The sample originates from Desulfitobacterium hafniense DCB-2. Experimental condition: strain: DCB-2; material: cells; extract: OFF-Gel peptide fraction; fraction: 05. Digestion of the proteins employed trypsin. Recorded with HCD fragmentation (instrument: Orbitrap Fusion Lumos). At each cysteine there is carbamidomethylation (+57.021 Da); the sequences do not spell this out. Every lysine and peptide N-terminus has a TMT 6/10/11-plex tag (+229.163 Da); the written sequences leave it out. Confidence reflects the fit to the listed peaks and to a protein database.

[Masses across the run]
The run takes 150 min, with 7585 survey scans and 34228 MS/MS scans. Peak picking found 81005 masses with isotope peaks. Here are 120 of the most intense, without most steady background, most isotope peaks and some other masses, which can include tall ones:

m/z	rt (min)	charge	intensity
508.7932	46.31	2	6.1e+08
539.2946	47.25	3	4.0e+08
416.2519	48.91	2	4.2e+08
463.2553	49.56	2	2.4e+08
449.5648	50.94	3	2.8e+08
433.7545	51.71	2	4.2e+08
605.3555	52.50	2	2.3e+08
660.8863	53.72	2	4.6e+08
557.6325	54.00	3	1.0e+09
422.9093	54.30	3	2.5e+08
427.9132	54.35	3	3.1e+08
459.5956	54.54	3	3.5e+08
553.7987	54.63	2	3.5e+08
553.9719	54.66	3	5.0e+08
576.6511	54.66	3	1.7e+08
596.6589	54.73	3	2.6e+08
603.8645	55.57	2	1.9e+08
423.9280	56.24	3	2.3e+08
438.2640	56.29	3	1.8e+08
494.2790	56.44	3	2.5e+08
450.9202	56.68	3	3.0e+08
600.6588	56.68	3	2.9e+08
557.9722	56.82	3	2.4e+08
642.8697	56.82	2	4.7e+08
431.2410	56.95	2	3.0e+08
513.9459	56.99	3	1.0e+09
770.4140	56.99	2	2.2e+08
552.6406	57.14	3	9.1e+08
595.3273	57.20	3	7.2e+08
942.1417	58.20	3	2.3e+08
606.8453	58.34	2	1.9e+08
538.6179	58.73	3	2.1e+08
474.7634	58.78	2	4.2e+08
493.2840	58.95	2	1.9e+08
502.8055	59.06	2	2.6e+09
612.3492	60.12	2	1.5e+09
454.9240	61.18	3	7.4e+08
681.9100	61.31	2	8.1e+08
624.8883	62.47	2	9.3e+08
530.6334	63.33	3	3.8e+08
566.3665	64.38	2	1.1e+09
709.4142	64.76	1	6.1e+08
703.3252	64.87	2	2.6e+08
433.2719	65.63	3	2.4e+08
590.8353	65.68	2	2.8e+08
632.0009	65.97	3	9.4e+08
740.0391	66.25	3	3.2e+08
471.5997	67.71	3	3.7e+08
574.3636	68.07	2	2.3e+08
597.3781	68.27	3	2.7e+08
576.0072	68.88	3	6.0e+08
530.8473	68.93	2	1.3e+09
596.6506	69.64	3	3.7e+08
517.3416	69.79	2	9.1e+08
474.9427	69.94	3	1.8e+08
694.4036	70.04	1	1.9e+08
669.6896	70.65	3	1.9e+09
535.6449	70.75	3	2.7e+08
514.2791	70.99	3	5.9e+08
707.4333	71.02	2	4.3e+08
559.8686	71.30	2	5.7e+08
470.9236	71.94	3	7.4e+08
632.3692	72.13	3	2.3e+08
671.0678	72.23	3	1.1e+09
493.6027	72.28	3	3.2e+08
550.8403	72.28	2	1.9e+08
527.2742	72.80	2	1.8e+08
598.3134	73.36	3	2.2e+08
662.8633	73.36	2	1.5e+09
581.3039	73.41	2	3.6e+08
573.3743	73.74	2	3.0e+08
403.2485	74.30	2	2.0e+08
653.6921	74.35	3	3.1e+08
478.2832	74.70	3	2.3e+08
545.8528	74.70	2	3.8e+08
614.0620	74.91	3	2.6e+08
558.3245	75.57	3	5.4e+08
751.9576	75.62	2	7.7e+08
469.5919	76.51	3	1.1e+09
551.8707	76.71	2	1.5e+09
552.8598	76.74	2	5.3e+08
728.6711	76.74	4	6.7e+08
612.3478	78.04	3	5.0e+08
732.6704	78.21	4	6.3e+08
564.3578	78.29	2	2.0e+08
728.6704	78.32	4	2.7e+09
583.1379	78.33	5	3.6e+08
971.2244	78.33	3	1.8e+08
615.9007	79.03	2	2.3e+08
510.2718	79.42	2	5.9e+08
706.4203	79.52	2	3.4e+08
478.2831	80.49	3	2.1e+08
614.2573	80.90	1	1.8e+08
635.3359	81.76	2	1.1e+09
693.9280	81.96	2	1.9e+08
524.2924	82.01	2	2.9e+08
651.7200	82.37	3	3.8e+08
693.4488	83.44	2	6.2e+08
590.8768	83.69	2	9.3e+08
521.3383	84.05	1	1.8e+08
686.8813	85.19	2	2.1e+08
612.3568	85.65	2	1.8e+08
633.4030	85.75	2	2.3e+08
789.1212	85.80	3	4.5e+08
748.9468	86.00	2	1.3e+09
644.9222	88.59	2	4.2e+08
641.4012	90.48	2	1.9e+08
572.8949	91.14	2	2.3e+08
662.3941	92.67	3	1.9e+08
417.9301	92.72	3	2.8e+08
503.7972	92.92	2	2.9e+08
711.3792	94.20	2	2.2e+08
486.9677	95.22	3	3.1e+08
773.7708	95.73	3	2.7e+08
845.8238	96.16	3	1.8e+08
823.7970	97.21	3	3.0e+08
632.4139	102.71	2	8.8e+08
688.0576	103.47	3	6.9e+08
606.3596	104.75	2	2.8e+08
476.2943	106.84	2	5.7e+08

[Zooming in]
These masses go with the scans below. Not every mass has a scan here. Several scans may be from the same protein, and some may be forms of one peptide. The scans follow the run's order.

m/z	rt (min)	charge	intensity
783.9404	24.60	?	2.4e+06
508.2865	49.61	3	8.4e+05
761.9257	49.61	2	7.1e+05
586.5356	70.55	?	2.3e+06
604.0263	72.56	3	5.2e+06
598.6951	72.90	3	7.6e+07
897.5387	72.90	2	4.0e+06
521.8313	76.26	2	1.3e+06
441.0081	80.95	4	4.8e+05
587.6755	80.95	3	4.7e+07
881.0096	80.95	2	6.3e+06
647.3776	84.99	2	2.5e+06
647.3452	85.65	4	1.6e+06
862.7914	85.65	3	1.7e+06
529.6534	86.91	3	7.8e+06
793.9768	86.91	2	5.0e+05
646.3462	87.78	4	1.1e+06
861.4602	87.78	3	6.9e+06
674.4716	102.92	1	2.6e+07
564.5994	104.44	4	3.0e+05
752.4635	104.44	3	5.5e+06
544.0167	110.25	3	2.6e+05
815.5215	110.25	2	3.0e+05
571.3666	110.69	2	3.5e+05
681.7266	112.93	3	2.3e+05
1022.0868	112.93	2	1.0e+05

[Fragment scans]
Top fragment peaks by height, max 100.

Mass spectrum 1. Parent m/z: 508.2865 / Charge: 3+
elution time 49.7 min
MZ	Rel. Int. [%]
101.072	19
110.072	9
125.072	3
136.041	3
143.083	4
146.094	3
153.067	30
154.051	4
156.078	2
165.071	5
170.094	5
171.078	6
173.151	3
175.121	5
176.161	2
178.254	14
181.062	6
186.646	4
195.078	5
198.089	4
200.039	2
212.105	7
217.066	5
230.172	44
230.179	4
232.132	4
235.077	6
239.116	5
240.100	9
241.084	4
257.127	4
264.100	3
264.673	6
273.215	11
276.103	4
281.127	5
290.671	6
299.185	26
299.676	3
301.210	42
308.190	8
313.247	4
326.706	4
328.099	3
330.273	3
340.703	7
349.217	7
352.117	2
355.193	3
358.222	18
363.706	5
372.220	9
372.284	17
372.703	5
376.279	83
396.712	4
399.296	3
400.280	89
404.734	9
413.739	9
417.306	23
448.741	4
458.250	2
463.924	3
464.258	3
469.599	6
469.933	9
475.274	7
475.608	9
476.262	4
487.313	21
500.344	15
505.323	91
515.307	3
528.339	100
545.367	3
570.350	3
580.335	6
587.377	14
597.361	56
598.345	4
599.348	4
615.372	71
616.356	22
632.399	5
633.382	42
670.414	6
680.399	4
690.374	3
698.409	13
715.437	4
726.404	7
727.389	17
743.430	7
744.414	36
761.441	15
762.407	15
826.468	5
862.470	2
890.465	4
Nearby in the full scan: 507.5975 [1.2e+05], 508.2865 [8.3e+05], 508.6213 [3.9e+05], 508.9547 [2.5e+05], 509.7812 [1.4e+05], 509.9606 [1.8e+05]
Annotated peaks: y1 +K 376.279, y2 +E 505.323, y3 +Q 633.382, y4 +Q 761.441, b1 +A 301.210, b2 +V 400.280, b3 +Q 528.339, b4 +S 615.372, b5 +M[Oxidation] 762.407, b6 +Q 890.465, y2-H2O 487.313, y3-NH3 616.356, y3-H2O²⁺ 308.190, y4-H2O 743.430, y4-NH3 744.414, y4-H2O²⁺ 372.220, b4-H2O 597.361, b4-NH3 598.345, b5-CH4SO 698.409, b6-CH4SO 826.468, a1 273.215, a2 372.284, a3 500.344, a4 587.377, a6 862.470, internal SM[Oxidation]-H2O 217.066, internal SM[Oxidation] 235.077, internal QQ 257.127, internal M[Oxidation]Q 276.103, imm Q 101.072, cleaved tag 230.172
Suggested sequence: AVQSM[Oxidation]QQEK
ID confidence: 0.99
Protein: Methyl-accepting chemotaxis sensory transducer with Cache sensor (Dhaf_3311, B8G2H9)

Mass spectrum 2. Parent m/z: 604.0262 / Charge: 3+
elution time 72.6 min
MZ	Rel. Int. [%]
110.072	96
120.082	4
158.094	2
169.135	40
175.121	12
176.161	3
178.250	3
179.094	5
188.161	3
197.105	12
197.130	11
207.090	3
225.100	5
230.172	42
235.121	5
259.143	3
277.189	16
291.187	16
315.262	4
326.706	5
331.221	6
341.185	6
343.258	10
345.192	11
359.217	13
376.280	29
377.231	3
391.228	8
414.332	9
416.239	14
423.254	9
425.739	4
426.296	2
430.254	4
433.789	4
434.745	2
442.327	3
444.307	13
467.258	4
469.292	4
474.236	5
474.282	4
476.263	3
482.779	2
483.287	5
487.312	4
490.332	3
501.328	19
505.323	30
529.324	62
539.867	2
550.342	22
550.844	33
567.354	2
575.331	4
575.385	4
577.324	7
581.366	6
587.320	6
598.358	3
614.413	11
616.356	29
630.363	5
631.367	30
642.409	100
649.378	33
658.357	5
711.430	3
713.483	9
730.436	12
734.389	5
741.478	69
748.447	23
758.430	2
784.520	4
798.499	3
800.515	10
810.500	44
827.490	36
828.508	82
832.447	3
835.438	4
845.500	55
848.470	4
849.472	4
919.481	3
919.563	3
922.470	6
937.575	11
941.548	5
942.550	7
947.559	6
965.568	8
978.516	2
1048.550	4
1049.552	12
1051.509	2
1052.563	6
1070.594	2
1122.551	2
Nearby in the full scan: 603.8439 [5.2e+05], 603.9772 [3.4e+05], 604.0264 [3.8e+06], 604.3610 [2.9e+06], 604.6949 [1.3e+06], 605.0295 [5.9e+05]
Annotated peaks: none made
Suggested sequence: not identified

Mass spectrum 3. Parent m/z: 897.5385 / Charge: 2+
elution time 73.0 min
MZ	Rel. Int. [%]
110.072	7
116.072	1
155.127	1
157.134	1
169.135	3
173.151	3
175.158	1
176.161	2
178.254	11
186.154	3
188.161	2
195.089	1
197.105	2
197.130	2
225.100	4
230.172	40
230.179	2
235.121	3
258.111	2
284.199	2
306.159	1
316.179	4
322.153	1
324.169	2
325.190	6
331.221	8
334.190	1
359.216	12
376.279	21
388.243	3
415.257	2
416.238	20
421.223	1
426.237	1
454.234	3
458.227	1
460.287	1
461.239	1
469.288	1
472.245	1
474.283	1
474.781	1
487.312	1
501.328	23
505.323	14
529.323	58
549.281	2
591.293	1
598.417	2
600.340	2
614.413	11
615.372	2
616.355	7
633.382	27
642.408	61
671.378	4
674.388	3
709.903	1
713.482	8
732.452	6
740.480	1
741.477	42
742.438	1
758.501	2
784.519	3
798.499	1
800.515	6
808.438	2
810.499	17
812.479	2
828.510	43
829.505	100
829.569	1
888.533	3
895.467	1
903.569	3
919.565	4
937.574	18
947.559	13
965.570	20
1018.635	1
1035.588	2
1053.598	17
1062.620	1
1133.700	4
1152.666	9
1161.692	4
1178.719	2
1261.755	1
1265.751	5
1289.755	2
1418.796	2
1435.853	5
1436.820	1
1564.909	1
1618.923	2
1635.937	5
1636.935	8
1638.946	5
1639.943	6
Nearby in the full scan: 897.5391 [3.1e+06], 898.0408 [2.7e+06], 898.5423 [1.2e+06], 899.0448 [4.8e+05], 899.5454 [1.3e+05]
Annotated peaks: y1 +K 376.279, y2 +E 505.323, y3 +Q 633.382, y4 +V 732.452, y5 +P 829.505, y7 +SH 1053.598, y8 +V 1152.666, y9 +L 1265.751, y11 +GL 1435.853, b1 +E 359.216, b2 +G 416.238, b3 +L 529.323, b4 +L 642.408, b5 +V 741.477, b6 +S 828.510, b7 +H 965.570, b8 +P 1062.620, b9 +V 1161.692, b10 +Q 1289.755, b11 +E 1418.796, b11²⁺ 709.903, y2-H2O 487.312, y3-H2O 615.372, y3-NH3 616.355, y5-NH3 812.479, y6-H2O²⁺ 474.781, y7-H2O 1035.588, b6-H2O 810.499, b7-H2O 947.559, b7-H2O²⁺ 474.283, a1 331.221, a2 388.243, a3 501.328, a4 614.413, a5 713.482, a6 800.515, a7 937.574, a9 1133.700, a10 1261.755, prec-H2O²⁺ 888.533, internal PV-CO 169.135, internal SH-CO 197.105, internal PV 197.130, internal SH 225.100, internal HP 235.121, internal QE 258.111, internal GLL 284.199, internal VSH-H2O 306.159, internal SHP 322.153, internal VSH 324.169, internal PVQ 325.190, internal HPV 334.190, internal VSHP 421.223, internal PVQE 454.234, imm H 110.072, cleaved tag 230.172
Suggested sequence: EGLLVSHPVQEK
ID confidence: 0.99
Protein: Methyl-accepting chemotaxis sensory transducer with Cache sensor (Dhaf_3311, B8G2H9)

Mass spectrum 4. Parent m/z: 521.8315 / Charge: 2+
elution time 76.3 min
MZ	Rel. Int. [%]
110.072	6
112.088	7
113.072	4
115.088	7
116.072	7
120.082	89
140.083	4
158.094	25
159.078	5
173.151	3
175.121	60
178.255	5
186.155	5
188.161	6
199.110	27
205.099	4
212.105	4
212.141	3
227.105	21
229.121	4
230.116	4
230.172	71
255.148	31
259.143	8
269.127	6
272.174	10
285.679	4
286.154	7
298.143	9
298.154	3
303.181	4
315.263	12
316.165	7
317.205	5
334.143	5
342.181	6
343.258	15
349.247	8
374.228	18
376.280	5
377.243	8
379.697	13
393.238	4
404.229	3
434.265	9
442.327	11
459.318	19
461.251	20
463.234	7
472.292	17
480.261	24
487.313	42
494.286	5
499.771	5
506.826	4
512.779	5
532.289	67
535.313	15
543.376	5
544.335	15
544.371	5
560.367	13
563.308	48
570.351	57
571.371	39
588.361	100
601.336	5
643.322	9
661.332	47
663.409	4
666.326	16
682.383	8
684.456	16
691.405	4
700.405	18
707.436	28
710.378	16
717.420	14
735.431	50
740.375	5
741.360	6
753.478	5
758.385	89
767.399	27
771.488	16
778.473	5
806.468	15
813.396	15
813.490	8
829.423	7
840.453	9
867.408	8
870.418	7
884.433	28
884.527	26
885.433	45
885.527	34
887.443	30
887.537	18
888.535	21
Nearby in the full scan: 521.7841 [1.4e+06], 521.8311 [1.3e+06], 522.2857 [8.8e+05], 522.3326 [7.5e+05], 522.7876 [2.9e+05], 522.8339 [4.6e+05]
Annotated peaks: y1 +R 175.121, y2 +P 272.174, y4 +IS 472.292, y5 +E 601.336, y6 +V 700.405, b1 +I 343.258, b2 +V 442.327, b3 +E 571.371, b4 +I 684.456, b5 +S 771.488, y1-NH3 158.094, y2-NH3 255.148, y3-NH3 342.181, b5-H2O 753.478, a1 315.263, a3 543.376, imm R-NH3 112.088, cleaved tag 230.172
Suggested sequence: IVEISPR
ID confidence: 0.98
Protein: YbbR family protein (Dhaf_0833, B8FX10)

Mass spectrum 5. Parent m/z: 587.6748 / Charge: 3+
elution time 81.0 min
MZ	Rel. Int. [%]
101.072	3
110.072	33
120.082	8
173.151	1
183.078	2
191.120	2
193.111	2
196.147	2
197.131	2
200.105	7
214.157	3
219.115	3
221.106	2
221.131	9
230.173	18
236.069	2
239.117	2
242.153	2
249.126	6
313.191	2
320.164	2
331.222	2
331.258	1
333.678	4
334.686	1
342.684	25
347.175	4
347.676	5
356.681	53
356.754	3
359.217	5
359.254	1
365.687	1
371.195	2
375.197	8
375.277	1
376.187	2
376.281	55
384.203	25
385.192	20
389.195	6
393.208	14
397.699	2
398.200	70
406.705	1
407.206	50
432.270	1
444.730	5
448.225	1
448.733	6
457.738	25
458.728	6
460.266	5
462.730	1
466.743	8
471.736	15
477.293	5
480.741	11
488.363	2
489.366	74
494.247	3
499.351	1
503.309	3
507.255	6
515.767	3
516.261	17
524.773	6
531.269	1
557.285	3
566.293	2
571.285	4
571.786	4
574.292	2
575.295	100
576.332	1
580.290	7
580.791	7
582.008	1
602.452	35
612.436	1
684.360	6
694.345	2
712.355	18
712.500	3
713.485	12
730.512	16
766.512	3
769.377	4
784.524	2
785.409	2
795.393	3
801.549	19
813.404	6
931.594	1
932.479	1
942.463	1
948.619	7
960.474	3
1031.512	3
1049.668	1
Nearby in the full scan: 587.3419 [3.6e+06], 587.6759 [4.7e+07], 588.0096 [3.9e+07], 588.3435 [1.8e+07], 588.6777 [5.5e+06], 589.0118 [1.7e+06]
Annotated peaks: y1 +K 376.281, y2 +I 489.366, y3 +I 602.452, y4 +Q 730.512, y5 +A 801.549, y6 +F 948.619, y7 +T 1049.668, b1 +E 359.217, b2 +T 460.266, b3 +D 575.295, b4 +H 712.355, b4²⁺ 356.681, b5 +T 813.404, b5²⁺ 407.206, b6 +F 960.474, b6²⁺ 480.741, b7 +A 1031.512, b7²⁺ 516.261, b8²⁺ +Q 580.290, y1-NH3 359.254, y4-H2O 712.500, y4-NH3 713.485, y5-NH3 784.524, y6-NH3 931.594, b3-H2O 557.285, b4-H2O 694.345, b4-H2O²⁺ 347.676, b5-H2O 795.393, b5-H2O²⁺ 398.200, b6-H2O 942.463, b6-H2O²⁺ 471.736, b7-H2O²⁺ 507.255, b8-H2O²⁺ 571.285, a1 331.222, a2 432.270, a4 684.360, a5 785.409, a6 932.479, prec-NH3³⁺ 582.008, internal FA-CO 191.120, internal AQ 200.105, internal QI-CO 214.157, internal FA 219.115, internal HT-H2O 221.106, internal TF-CO 221.131, internal HT 239.117, internal QI 242.153, internal TF 249.126, internal AQI 313.191, internal TFA 320.164, internal FAQ 347.175, internal TFAQ 448.225, imm Q 101.072, imm H 110.072, imm F 120.082, cleaved tag 230.173, b8-H2O²⁺+i 571.786, b8²⁺+i 580.791
Suggested sequence: ETDHTFAQIIK
ID confidence: 0.99
Protein: Methyl-accepting chemotaxis sensory transducer with Cache sensor (Dhaf_3311, B8G2H9)

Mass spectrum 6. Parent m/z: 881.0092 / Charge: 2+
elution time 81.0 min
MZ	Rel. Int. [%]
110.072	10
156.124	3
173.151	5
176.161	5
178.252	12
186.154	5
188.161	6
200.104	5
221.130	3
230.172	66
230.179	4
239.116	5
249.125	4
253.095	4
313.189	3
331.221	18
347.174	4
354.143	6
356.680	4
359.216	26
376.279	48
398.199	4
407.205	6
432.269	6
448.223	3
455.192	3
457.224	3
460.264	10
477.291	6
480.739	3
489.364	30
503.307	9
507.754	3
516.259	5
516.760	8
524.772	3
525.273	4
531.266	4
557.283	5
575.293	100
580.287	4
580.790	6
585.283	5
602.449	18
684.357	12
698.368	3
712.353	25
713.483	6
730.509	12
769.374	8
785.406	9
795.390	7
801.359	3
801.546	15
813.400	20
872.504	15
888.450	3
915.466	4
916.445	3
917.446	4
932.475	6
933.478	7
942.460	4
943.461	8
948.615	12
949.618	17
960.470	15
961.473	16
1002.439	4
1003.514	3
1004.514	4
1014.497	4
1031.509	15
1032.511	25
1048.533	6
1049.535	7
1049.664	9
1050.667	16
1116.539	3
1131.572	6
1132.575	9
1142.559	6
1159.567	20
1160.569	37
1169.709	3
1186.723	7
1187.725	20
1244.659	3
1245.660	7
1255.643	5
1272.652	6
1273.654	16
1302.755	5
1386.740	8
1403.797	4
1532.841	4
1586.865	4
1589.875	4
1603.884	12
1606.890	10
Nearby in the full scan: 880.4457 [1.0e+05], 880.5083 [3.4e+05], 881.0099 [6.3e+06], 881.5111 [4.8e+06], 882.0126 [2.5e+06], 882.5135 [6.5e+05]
The same neutral mass as scan 5, at another charge and at about the same time. The peaks in common include that scan's b8²⁺, y1, y2, y3, y4, y5, y6 and y7.
Annotated peaks: y1 +K 376.279, y2 +I 489.364, y3 +I 602.449, y4 +Q 730.509, y5 +A 801.546, y6 +F 948.615, y7 +T 1049.664, y8 +H 1186.723, b1 +E 359.216, b2 +T 460.264, b3 +D 575.293, b4 +H 712.353, b5 +T 813.400, b5²⁺ 407.205, b6 +F 960.470, b6²⁺ 480.739, b7 +A 1031.509, b7²⁺ 516.259, b8 +Q 1159.567, b8²⁺ 580.287, b9 +I 1272.652, y4-NH3 713.483, b3-H2O 557.283, b5-H2O 795.390, b5-H2O²⁺ 398.199, b6-H2O 942.460, a1 331.221, a2 432.269, a4 684.357, a5 785.406, a6 932.475, a7 1003.514, a8 1131.572, a9 1244.659, internal AQ 200.104, internal TF-CO 221.130, internal HT 239.116, internal TF 249.125, internal DH 253.095, internal AQI 313.189, internal FAQ 347.174, internal TDH 354.143, internal TFAQ 448.223, internal TDHT 455.192, internal HTFA 457.224, imm H 110.072, cleaved tag 230.172, b6+i 961.473
Suggested sequence: ETDHTFAQIIK
ID confidence: 0.99
Protein: Methyl-accepting chemotaxis sensory transducer with Cache sensor (Dhaf_3311, B8G2H9)

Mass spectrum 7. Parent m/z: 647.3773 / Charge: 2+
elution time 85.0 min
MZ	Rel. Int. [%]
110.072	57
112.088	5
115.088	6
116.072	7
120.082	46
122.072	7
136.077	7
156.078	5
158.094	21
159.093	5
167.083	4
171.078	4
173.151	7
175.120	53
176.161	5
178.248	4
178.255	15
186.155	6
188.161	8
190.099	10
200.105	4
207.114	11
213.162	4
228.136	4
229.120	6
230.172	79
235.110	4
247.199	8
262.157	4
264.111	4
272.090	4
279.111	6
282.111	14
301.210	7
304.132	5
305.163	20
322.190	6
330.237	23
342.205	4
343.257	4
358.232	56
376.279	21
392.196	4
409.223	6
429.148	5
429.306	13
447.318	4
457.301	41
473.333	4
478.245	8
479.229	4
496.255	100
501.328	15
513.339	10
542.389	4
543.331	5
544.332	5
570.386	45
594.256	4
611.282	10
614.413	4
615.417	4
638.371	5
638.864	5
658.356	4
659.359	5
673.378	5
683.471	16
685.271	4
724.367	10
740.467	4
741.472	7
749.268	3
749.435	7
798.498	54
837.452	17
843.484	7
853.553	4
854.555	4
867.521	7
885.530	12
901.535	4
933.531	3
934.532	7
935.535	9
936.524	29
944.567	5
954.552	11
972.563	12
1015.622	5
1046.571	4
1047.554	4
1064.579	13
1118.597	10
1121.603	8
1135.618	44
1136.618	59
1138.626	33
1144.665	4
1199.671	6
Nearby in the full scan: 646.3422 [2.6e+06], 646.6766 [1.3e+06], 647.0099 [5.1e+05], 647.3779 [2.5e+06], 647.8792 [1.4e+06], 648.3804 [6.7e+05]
Annotated peaks: y1 +R 175.120, y2 +F 322.190, y3 +S 409.223, y4 +S 496.255, y5 +D 611.282, y6 +L 724.367, y7 +L 837.452, y8 +V 936.524, b1 +Q 358.232, b2 +V 457.301, b3 +L 570.386, b4 +L 683.471, b5 +D 798.498, b6 +S 885.530, b7 +S 972.563, y1-NH3 158.094, y2-NH3 305.163, y3-NH3 392.196, y4-H2O 478.245, y4-NH3 479.229, y5-NH3 594.256, b6-H2O 867.521, b7-H2O 954.552, a1 330.237, a2 429.306, a3 542.389, a7 944.567, prec-H2O²⁺ 638.371, prec-NH3²⁺ 638.864, internal SF-CO 207.114, internal VL 213.162, internal LD 229.120, internal SF 235.110, internal LLD 342.205, imm R-NH3 112.088, imm F 120.082, cleaved tag 230.172
Suggested sequence: QVLLDSSFR
ID confidence: 0.99
Protein: Oligoendopeptidase, M3 family (Dhaf_2943, B8FYP3)

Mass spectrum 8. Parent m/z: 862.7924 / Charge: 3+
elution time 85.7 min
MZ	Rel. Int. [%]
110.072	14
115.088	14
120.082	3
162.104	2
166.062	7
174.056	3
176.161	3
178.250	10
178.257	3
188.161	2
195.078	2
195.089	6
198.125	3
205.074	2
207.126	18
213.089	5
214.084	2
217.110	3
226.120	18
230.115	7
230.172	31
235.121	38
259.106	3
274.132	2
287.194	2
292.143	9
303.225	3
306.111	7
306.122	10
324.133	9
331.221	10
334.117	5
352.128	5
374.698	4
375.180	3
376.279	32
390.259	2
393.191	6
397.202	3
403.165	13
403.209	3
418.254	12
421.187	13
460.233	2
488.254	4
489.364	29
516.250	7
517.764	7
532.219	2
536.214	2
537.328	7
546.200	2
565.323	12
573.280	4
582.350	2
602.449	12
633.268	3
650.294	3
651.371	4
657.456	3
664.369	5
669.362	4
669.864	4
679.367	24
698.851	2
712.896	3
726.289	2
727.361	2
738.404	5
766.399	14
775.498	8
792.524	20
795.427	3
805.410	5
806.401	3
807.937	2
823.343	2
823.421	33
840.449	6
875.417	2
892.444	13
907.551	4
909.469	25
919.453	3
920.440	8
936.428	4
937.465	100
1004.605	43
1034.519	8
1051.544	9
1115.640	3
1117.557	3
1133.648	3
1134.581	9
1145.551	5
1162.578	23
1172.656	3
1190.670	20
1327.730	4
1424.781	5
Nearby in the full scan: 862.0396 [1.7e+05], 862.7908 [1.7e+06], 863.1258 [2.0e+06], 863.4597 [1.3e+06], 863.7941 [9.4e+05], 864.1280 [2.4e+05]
Annotated peaks: y1 +K 376.279, y2 +I 489.364, y3 +I 602.449, y4 +W[Trp->Kynurenin] 792.524, y5 +D 907.551, y6 +P 1004.605, y7 +E 1133.648, y8 +G 1190.670, y9 +H 1327.730, y9²⁺ 664.369, y10 +P 1424.781, y10²⁺ 712.896, b1 +T 331.221, b2 +S 418.254, b3 +F 565.323, b4 +N 679.367, b5 +S 766.399, b6 +G 823.421, b7 +N 937.465, b8 +P 1034.519, b9 +Q 1162.578, b11²⁺ +PH 698.851, b12²⁺ +G 727.361, y4-NH3 775.498, y7-H2O 1115.640, y8-H2O 1172.656, b6-H2O 805.410, b6-NH3 806.401, b7-H2O 919.453, b7-NH3 920.440, b9-NH3 1145.551, a1 303.225, a2 390.259, a3 537.328, a4 651.371, a5 738.404, a6 795.427, a7 909.469, a9 1134.581, internal HG 195.089, internal PQ-CO 198.125, internal PH-CO 207.126, internal PD 213.089, internal PQ 226.120, internal PH 235.121, internal NSG 259.106, internal PHG 292.143, internal DW[Trp->Kynurenin] 306.111, internal HGE-H2O 306.122, internal HGE 324.133, internal PDW[Trp->Kynurenin] 403.165, internal PHGE 421.187, internal PQPH 460.233, internal PDW[Trp->Kynurenin]I 516.250, internal PHGEPD 633.268, imm H 110.072, imm F 120.082, cleaved tag 230.172
Suggested sequence: TSFNSGNPQPHGEPDW[Trp->Kynurenin]IIK
ID confidence: 0.90
Protein: Oligoendopeptidase, M3 family (Dhaf_2943, B8FYP3)

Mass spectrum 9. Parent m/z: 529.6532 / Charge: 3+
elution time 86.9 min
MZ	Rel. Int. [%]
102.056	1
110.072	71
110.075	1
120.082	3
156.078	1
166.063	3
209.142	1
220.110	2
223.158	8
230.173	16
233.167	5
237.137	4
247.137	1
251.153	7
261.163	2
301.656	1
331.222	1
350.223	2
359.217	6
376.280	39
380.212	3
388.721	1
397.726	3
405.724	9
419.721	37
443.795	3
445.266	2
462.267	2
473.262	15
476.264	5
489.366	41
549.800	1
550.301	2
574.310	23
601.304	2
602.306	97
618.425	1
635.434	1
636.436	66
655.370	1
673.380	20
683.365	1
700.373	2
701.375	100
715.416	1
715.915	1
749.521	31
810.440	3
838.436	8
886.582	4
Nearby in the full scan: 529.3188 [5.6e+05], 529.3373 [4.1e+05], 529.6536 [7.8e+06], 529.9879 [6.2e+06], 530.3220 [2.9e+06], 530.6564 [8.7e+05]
Annotated peaks: y1 +K 376.280, y2 +L 489.366, y3 +F 636.436, y4 +L 749.521, y5 +H 886.582, y5²⁺ 443.795, b1 +E 359.217, b2 +N 473.262, b3 +E 602.306, b4 +V 701.375, b5 +H 838.436, b5²⁺ 419.721, b6²⁺ +L 476.264, b7²⁺ +F 549.800, y3-H2O 618.425, b4-H2O 683.365, a1 331.222, a2 445.266, a3 574.310, a4 673.380, a5 810.440, internal VH-CO 209.142, internal HL-CO 223.158, internal LF-CO 233.167, internal VH 237.137, internal HL 251.153, internal LF 261.163, internal VHL 350.223, imm E 102.056, imm H 110.072, imm F 120.082, cleaved tag 230.173, b7²⁺+i 550.301
Suggested sequence: ENEVHLFLK
ID confidence: 0.99
Protein: RsbT co-antagonist protein RsbRD N-terminal domain-containing protein (Dhaf_0255, B8G0Q4)

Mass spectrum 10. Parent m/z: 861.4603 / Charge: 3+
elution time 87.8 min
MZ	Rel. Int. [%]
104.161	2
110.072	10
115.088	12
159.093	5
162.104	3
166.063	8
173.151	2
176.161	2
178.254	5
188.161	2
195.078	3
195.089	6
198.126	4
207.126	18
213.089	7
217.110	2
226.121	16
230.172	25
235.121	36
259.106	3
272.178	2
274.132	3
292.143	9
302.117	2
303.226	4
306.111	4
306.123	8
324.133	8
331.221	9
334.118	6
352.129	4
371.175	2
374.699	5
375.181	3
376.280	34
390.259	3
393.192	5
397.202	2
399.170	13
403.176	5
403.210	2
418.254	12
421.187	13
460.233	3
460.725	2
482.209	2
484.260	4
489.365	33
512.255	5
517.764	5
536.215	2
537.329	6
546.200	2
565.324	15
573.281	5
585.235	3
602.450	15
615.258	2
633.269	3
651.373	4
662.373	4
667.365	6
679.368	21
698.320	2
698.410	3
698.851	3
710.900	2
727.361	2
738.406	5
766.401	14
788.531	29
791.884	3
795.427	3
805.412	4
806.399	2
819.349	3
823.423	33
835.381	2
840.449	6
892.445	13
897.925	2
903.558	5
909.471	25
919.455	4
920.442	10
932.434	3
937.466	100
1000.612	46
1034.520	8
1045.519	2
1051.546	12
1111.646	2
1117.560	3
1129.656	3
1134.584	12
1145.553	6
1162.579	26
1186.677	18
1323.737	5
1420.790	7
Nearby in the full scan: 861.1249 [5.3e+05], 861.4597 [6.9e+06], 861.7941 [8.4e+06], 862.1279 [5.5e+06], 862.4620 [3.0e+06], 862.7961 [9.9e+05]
Relative to scan 8, this peptide measures about 4.00 Da lighter. The peaks in common include scan 8's b7, b8, b9, b11²⁺, b12²⁺, y1, y2 and y3. Moved by the same mass: scan 8's y4 to 788.531, y5 to 903.558, y6 to 1000.612, y7 to 1129.656, y8 to 1186.677.
Annotated peaks: y1 +K 376.280, y2 +I 489.365, y3 +I 602.450, y4 +W 788.531, y5 +D 903.558, y6 +P 1000.612, y7 +E 1129.656, y8 +G 1186.677, y9 +H 1323.737, y9²⁺ 662.373, y10 +P 1420.790, y10²⁺ 710.900, b1 +T 331.221, b2 +S 418.254, b3 +F 565.324, b4 +N 679.368, b5 +S 766.401, b6 +G 823.423, b7 +N 937.466, b8 +P 1034.520, b9 +Q 1162.579, b11²⁺ +PH 698.851, b12²⁺ +G 727.361, b13²⁺ +E 791.884, b15²⁺ +PD 897.925, y7-H2O 1111.646, b6-H2O 805.412, b6-NH3 806.399, b7-H2O 919.455, b7-NH3 920.442, b9-NH3 1145.553, a1 303.226, a2 390.259, a3 537.329, a4 651.373, a5 738.406, a6 795.427, a7 909.471, a9 1134.584, internal HG 195.089, internal PQ-CO 198.126, internal PH-CO 207.126, internal PD 213.089, internal PQ 226.121, internal PH 235.121, internal NSG 259.106, internal PHG 292.143, internal DW 302.117, internal HGE-H2O 306.123, internal HGE 324.133, internal PDW 399.170, internal PHGE 421.187, internal PQPH 460.233, internal PDWI 512.255, internal PHGEPD 633.269, imm H 110.072, imm W 159.093, cleaved tag 230.172
Suggested sequence: TSFNSGNPQPHGEPDWIIK
ID confidence: 0.99
Protein: Oligoendopeptidase, M3 family (Dhaf_2943, B8FYP3)

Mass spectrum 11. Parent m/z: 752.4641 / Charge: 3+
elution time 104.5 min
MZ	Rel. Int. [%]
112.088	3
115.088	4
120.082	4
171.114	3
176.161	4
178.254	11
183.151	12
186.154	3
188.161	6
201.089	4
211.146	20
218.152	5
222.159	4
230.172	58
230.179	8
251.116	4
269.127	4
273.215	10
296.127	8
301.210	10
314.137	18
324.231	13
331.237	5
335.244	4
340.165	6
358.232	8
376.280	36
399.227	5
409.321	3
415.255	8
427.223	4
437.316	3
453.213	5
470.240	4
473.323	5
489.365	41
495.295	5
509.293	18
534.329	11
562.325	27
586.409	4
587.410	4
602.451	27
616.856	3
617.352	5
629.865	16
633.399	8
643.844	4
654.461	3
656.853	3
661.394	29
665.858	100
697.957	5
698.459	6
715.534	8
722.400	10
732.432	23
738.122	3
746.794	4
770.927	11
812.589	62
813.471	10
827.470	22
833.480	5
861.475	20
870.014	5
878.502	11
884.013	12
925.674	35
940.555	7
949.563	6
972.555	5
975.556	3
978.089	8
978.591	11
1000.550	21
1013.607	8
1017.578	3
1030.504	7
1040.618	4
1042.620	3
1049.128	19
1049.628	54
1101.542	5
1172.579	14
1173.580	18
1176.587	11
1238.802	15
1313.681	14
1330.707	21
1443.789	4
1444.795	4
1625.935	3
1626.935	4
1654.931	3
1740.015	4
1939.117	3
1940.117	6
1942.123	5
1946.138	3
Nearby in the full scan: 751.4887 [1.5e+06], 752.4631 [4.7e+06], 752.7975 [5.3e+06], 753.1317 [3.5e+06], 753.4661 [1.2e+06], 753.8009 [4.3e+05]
Annotated peaks: y1 +K 376.280, y2 +L 489.365, y3 +I 602.451, y4 +L 715.534, y5 +P 812.589, y6 +I 925.674, y9 +PTD 1238.802, y10²⁺ +R 697.957, y16²⁺ 978.089, b1 +A 301.210, b2 +G 358.232, b3 +G 415.255, b4 +F 562.325, b5 +V 661.394, b6 +A 732.432, b7 +E 861.475, b8 +R 1017.578, b8²⁺ 509.293, b11 +PTD 1330.707, b11²⁺ 665.858, b12 +I 1443.789, b12²⁺ 722.400, b13²⁺ +P 770.927, b14²⁺ +L 827.470, b15²⁺ +I 884.013, b16²⁺ +L 940.555, b8-NH3 1000.550, b11-NH3 1313.681, b11-H2O²⁺ 656.853, a1 273.215, a4 534.329, a5 633.399, a7 833.480, prec-NH3³⁺ 746.794, internal VA 171.114, internal IP-CO 183.151, internal AE 201.089, internal IP 211.146, internal PTD-H2O 296.127, internal PTD 314.137, internal IPL 324.231, internal PTDI 427.223, internal IPLI 437.316, internal RPTD 470.240, imm R-NH3 112.088, imm F 120.082, cleaved tag 230.172, y10²⁺+i 698.459, y16²⁺+i 978.591, b12+i 1444.795
Suggested sequence: AGGFVAERPTDIPLILK
ID confidence: 0.99
Protein: CoA-binding domain protein (Dhaf_3087, B8G049)

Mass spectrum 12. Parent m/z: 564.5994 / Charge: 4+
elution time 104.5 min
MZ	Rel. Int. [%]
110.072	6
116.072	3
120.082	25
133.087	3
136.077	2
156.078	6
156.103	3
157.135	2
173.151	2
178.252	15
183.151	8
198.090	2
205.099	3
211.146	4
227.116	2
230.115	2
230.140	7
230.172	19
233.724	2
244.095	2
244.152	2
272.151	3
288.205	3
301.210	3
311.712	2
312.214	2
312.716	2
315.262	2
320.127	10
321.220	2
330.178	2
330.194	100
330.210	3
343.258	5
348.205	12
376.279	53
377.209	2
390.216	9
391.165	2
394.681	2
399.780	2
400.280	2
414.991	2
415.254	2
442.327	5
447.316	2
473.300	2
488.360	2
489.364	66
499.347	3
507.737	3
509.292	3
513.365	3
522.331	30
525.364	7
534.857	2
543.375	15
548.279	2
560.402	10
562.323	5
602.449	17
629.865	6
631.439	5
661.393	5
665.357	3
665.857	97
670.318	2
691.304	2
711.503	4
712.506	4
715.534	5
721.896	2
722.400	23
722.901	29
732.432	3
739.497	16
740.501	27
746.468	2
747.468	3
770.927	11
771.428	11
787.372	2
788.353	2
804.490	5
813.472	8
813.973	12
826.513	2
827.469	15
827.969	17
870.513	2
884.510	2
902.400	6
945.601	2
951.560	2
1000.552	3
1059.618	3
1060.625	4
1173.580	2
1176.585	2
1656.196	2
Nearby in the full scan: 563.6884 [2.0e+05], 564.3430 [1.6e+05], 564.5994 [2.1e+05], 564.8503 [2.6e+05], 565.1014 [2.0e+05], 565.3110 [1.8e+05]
The same neutral mass as scan 11, at another charge and at about the same time. Shared peaks include that scan's b11²⁺, b12²⁺, b13²⁺, b14²⁺, y1, y2, y3 and y4.
Annotated peaks: y1 +K 376.279, y2 +L 489.364, y3 +I 602.449, y4 +L 715.534, b1 +A 301.210, b3 +GG 415.254, b4 +F 562.323, b5 +V 661.393, b6 +A 732.432, b8²⁺ +ER 509.292, b11²⁺ +PTD 665.857, b12²⁺ +I 722.400, b13²⁺ +P 770.927, b14²⁺ +L 827.469, b8-NH3 1000.552, imm F 120.082, cleaved tag 230.172, b12²⁺+i 722.901, b13²⁺+i 771.428, b14²⁺+i 827.969
Suggested sequence: AGGFVAERPTDIPLILK
ID confidence: 0.99
Protein: CoA-binding domain protein (Dhaf_3087, B8G049)

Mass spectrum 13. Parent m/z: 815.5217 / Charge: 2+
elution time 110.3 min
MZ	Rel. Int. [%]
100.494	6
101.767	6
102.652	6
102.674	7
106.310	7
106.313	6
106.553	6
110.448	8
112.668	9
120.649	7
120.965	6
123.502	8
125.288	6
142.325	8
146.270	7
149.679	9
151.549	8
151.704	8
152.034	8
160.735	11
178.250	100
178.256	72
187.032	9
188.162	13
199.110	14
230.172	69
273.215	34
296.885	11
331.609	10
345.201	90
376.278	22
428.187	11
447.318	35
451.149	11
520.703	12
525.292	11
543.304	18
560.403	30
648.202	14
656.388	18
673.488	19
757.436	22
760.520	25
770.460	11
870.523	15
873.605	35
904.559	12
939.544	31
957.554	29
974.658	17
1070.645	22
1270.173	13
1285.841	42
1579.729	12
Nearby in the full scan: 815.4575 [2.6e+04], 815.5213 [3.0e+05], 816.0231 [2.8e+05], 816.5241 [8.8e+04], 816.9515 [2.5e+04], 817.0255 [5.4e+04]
Annotated peaks: y1 +K 376.278, y2 +A 447.318, y3 +I 560.403, y4 +L 673.488, y5 +S 760.520, y6 +L 873.605, y7 +T 974.658, y10 +PTL 1285.841, b1 +D 345.201, b3 +PT 543.304, b4 +L 656.388, b5 +T 757.436, b6 +L 870.523, b7 +S 957.554, b8 +L 1070.645, b3-H2O 525.292, b7-H2O 939.544, internal PT 199.110, cleaved tag 230.172
Suggested sequence: DPTLTLSLIAK
ID confidence: 0.99
Protein: YbbR family protein (Dhaf_0833, B8FX10)

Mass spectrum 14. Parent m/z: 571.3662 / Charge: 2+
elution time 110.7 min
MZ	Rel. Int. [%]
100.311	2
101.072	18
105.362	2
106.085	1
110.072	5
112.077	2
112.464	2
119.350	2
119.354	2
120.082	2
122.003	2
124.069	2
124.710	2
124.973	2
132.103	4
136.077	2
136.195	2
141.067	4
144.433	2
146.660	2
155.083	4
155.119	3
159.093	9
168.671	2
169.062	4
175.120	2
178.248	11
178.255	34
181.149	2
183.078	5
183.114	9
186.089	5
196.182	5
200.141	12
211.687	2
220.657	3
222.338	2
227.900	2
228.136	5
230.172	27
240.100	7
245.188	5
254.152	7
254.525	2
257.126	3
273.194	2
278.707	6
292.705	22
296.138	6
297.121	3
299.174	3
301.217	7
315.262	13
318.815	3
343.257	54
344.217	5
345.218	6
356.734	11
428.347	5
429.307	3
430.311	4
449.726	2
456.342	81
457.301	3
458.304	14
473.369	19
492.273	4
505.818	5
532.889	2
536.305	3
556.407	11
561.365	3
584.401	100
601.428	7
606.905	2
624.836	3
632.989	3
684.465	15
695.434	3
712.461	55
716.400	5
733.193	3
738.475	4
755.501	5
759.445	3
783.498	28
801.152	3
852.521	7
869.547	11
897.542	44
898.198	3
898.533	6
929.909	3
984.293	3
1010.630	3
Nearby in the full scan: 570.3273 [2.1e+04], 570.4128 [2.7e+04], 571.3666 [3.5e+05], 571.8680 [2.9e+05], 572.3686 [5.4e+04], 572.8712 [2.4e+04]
Annotated peaks: y1 +L 132.103, y2 +L 245.188, b1 +L 343.257, b2 +L 456.342, b3 +Q 584.401, b4 +Q 712.461, b5 +A 783.498, b6 +N 897.542, b7 +L 1010.630, b4-NH3 695.434, a1 315.262, a2 428.347, a3 556.407, a4 684.465, a5 755.501, a6 869.547, internal AN 186.089, internal NL-CO 200.141, internal NL 228.136, internal QQ 257.126, internal ANL 299.174, imm Q 101.072, cleaved tag 230.172
Suggested sequence: LLQQANLL
ID confidence: 0.99
Protein: RsbT co-antagonist protein RsbRD N-terminal domain-containing protein (Dhaf_0255, B8G0Q4)

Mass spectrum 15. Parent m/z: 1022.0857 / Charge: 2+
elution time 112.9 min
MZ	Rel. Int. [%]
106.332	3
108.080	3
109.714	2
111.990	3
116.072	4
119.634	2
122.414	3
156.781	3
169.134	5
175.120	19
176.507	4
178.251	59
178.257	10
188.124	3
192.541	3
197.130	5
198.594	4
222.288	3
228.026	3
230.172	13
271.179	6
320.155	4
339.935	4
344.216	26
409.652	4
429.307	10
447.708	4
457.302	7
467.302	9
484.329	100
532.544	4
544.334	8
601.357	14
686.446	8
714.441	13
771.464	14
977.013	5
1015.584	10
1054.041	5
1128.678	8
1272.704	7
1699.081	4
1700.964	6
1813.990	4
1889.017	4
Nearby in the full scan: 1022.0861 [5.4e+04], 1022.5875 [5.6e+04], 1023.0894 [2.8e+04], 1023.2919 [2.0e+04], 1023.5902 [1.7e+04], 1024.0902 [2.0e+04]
Annotated peaks: y1 +R 175.120, y4 +PVL 484.329, y11 1272.704, b1 +N 344.216, b2 +L 457.302, b3 +S 544.334, b4 +G 601.357, b5 +L 714.441, b6 +G 771.464, b8 +PF 1015.584, b9 +L 1128.678, y2-NH3 271.179, y4-NH3 467.302, a2 429.307, a5 686.446, internal PV-CO 169.134, internal PV 197.130, cleaved tag 230.172
Suggested sequence: NLSGLGPFLQSTDPVLR
ID confidence: 0.99
Protein: Oligoendopeptidase, M3 family (Dhaf_2943, B8FYP3)

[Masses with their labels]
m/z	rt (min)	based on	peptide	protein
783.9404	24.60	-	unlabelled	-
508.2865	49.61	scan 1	AVQSM[Oxidation]QQEK	Methyl-accepting chemotaxis sensory transducer with Cache sensor (B8G2H9)
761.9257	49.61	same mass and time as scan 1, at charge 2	AVQSM[Oxidation]QQEK	Methyl-accepting chemotaxis sensory transducer with Cache sensor (B8G2H9)
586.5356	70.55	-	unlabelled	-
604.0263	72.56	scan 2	unlabelled	-
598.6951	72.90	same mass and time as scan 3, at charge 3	EGLLVSHPVQEK	Methyl-accepting chemotaxis sensory transducer with Cache sensor (B8G2H9)
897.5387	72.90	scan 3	EGLLVSHPVQEK	Methyl-accepting chemotaxis sensory transducer with Cache sensor (B8G2H9)
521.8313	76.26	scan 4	IVEISPR	YbbR family protein (B8FX10)
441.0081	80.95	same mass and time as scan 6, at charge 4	ETDHTFAQIIK	Methyl-accepting chemotaxis sensory transducer with Cache sensor (B8G2H9)
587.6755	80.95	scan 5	ETDHTFAQIIK	Methyl-accepting chemotaxis sensory transducer with Cache sensor (B8G2H9)
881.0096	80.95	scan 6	ETDHTFAQIIK	Methyl-accepting chemotaxis sensory transducer with Cache sensor (B8G2H9)
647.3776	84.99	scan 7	QVLLDSSFR	Oligoendopeptidase, M3 family (B8FYP3)
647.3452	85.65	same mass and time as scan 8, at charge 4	TSFNSGNPQPHGEPDW[Trp->Kynurenin]IIK	Oligoendopeptidase, M3 family (B8FYP3)
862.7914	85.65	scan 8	TSFNSGNPQPHGEPDW[Trp->Kynurenin]IIK	Oligoendopeptidase, M3 family (B8FYP3)
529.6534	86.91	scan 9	ENEVHLFLK	RsbT co-antagonist protein RsbRD N-terminal domain-containing protein (B8G0Q4)
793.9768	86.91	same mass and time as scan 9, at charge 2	ENEVHLFLK	RsbT co-antagonist protein RsbRD N-terminal domain-containing protein (B8G0Q4)
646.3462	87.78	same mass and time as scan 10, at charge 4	TSFNSGNPQPHGEPDWIIK	Oligoendopeptidase, M3 family (B8FYP3)
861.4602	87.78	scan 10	TSFNSGNPQPHGEPDWIIK	Oligoendopeptidase, M3 family (B8FYP3)
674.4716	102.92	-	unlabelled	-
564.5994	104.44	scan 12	AGGFVAERPTDIPLILK	CoA-binding domain protein (B8G049)
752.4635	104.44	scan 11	AGGFVAERPTDIPLILK	CoA-binding domain protein (B8G049)
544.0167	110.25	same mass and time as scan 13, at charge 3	DPTLTLSLIAK	YbbR family protein (B8FX10)
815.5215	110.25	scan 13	DPTLTLSLIAK	YbbR family protein (B8FX10)
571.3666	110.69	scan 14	LLQQANLL	RsbT co-antagonist protein RsbRD N-terminal domain-containing protein (B8G0Q4)
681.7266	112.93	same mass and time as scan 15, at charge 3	NLSGLGPFLQSTDPVLR	Oligoendopeptidase, M3 family (B8FYP3)
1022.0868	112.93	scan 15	NLSGLGPFLQSTDPVLR	Oligoendopeptidase, M3 family (B8FYP3)

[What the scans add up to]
- Scans 1, 3, 5 and 6: 3 peptides of Methyl-accepting chemotaxis sensory transducer with Cache sensor (Dhaf_3311, B8G2H9). These scans cover residues 232-243, 576-584 and 596-606 of its 695 residues.
- Scans 4 and 13: 2 peptides of YbbR family protein (Dhaf_0833, B8FX10). These scans cover residues 38-48 and 107-113 of its 437 residues.
- Scans 7, 8, 10 and 15: 3 peptides of Oligoendopeptidase, M3 family (Dhaf_2943, B8FYP3). These scans cover residues 93-101, 158-174 and 271-289 of its 564 residues.
- Scans 9 and 14: 2 peptides of RsbT co-antagonist protein RsbRD N-terminal domain-containing protein (Dhaf_0255, B8G0Q4). These scans cover residues 68-76 and 160-167 of its 196 residues.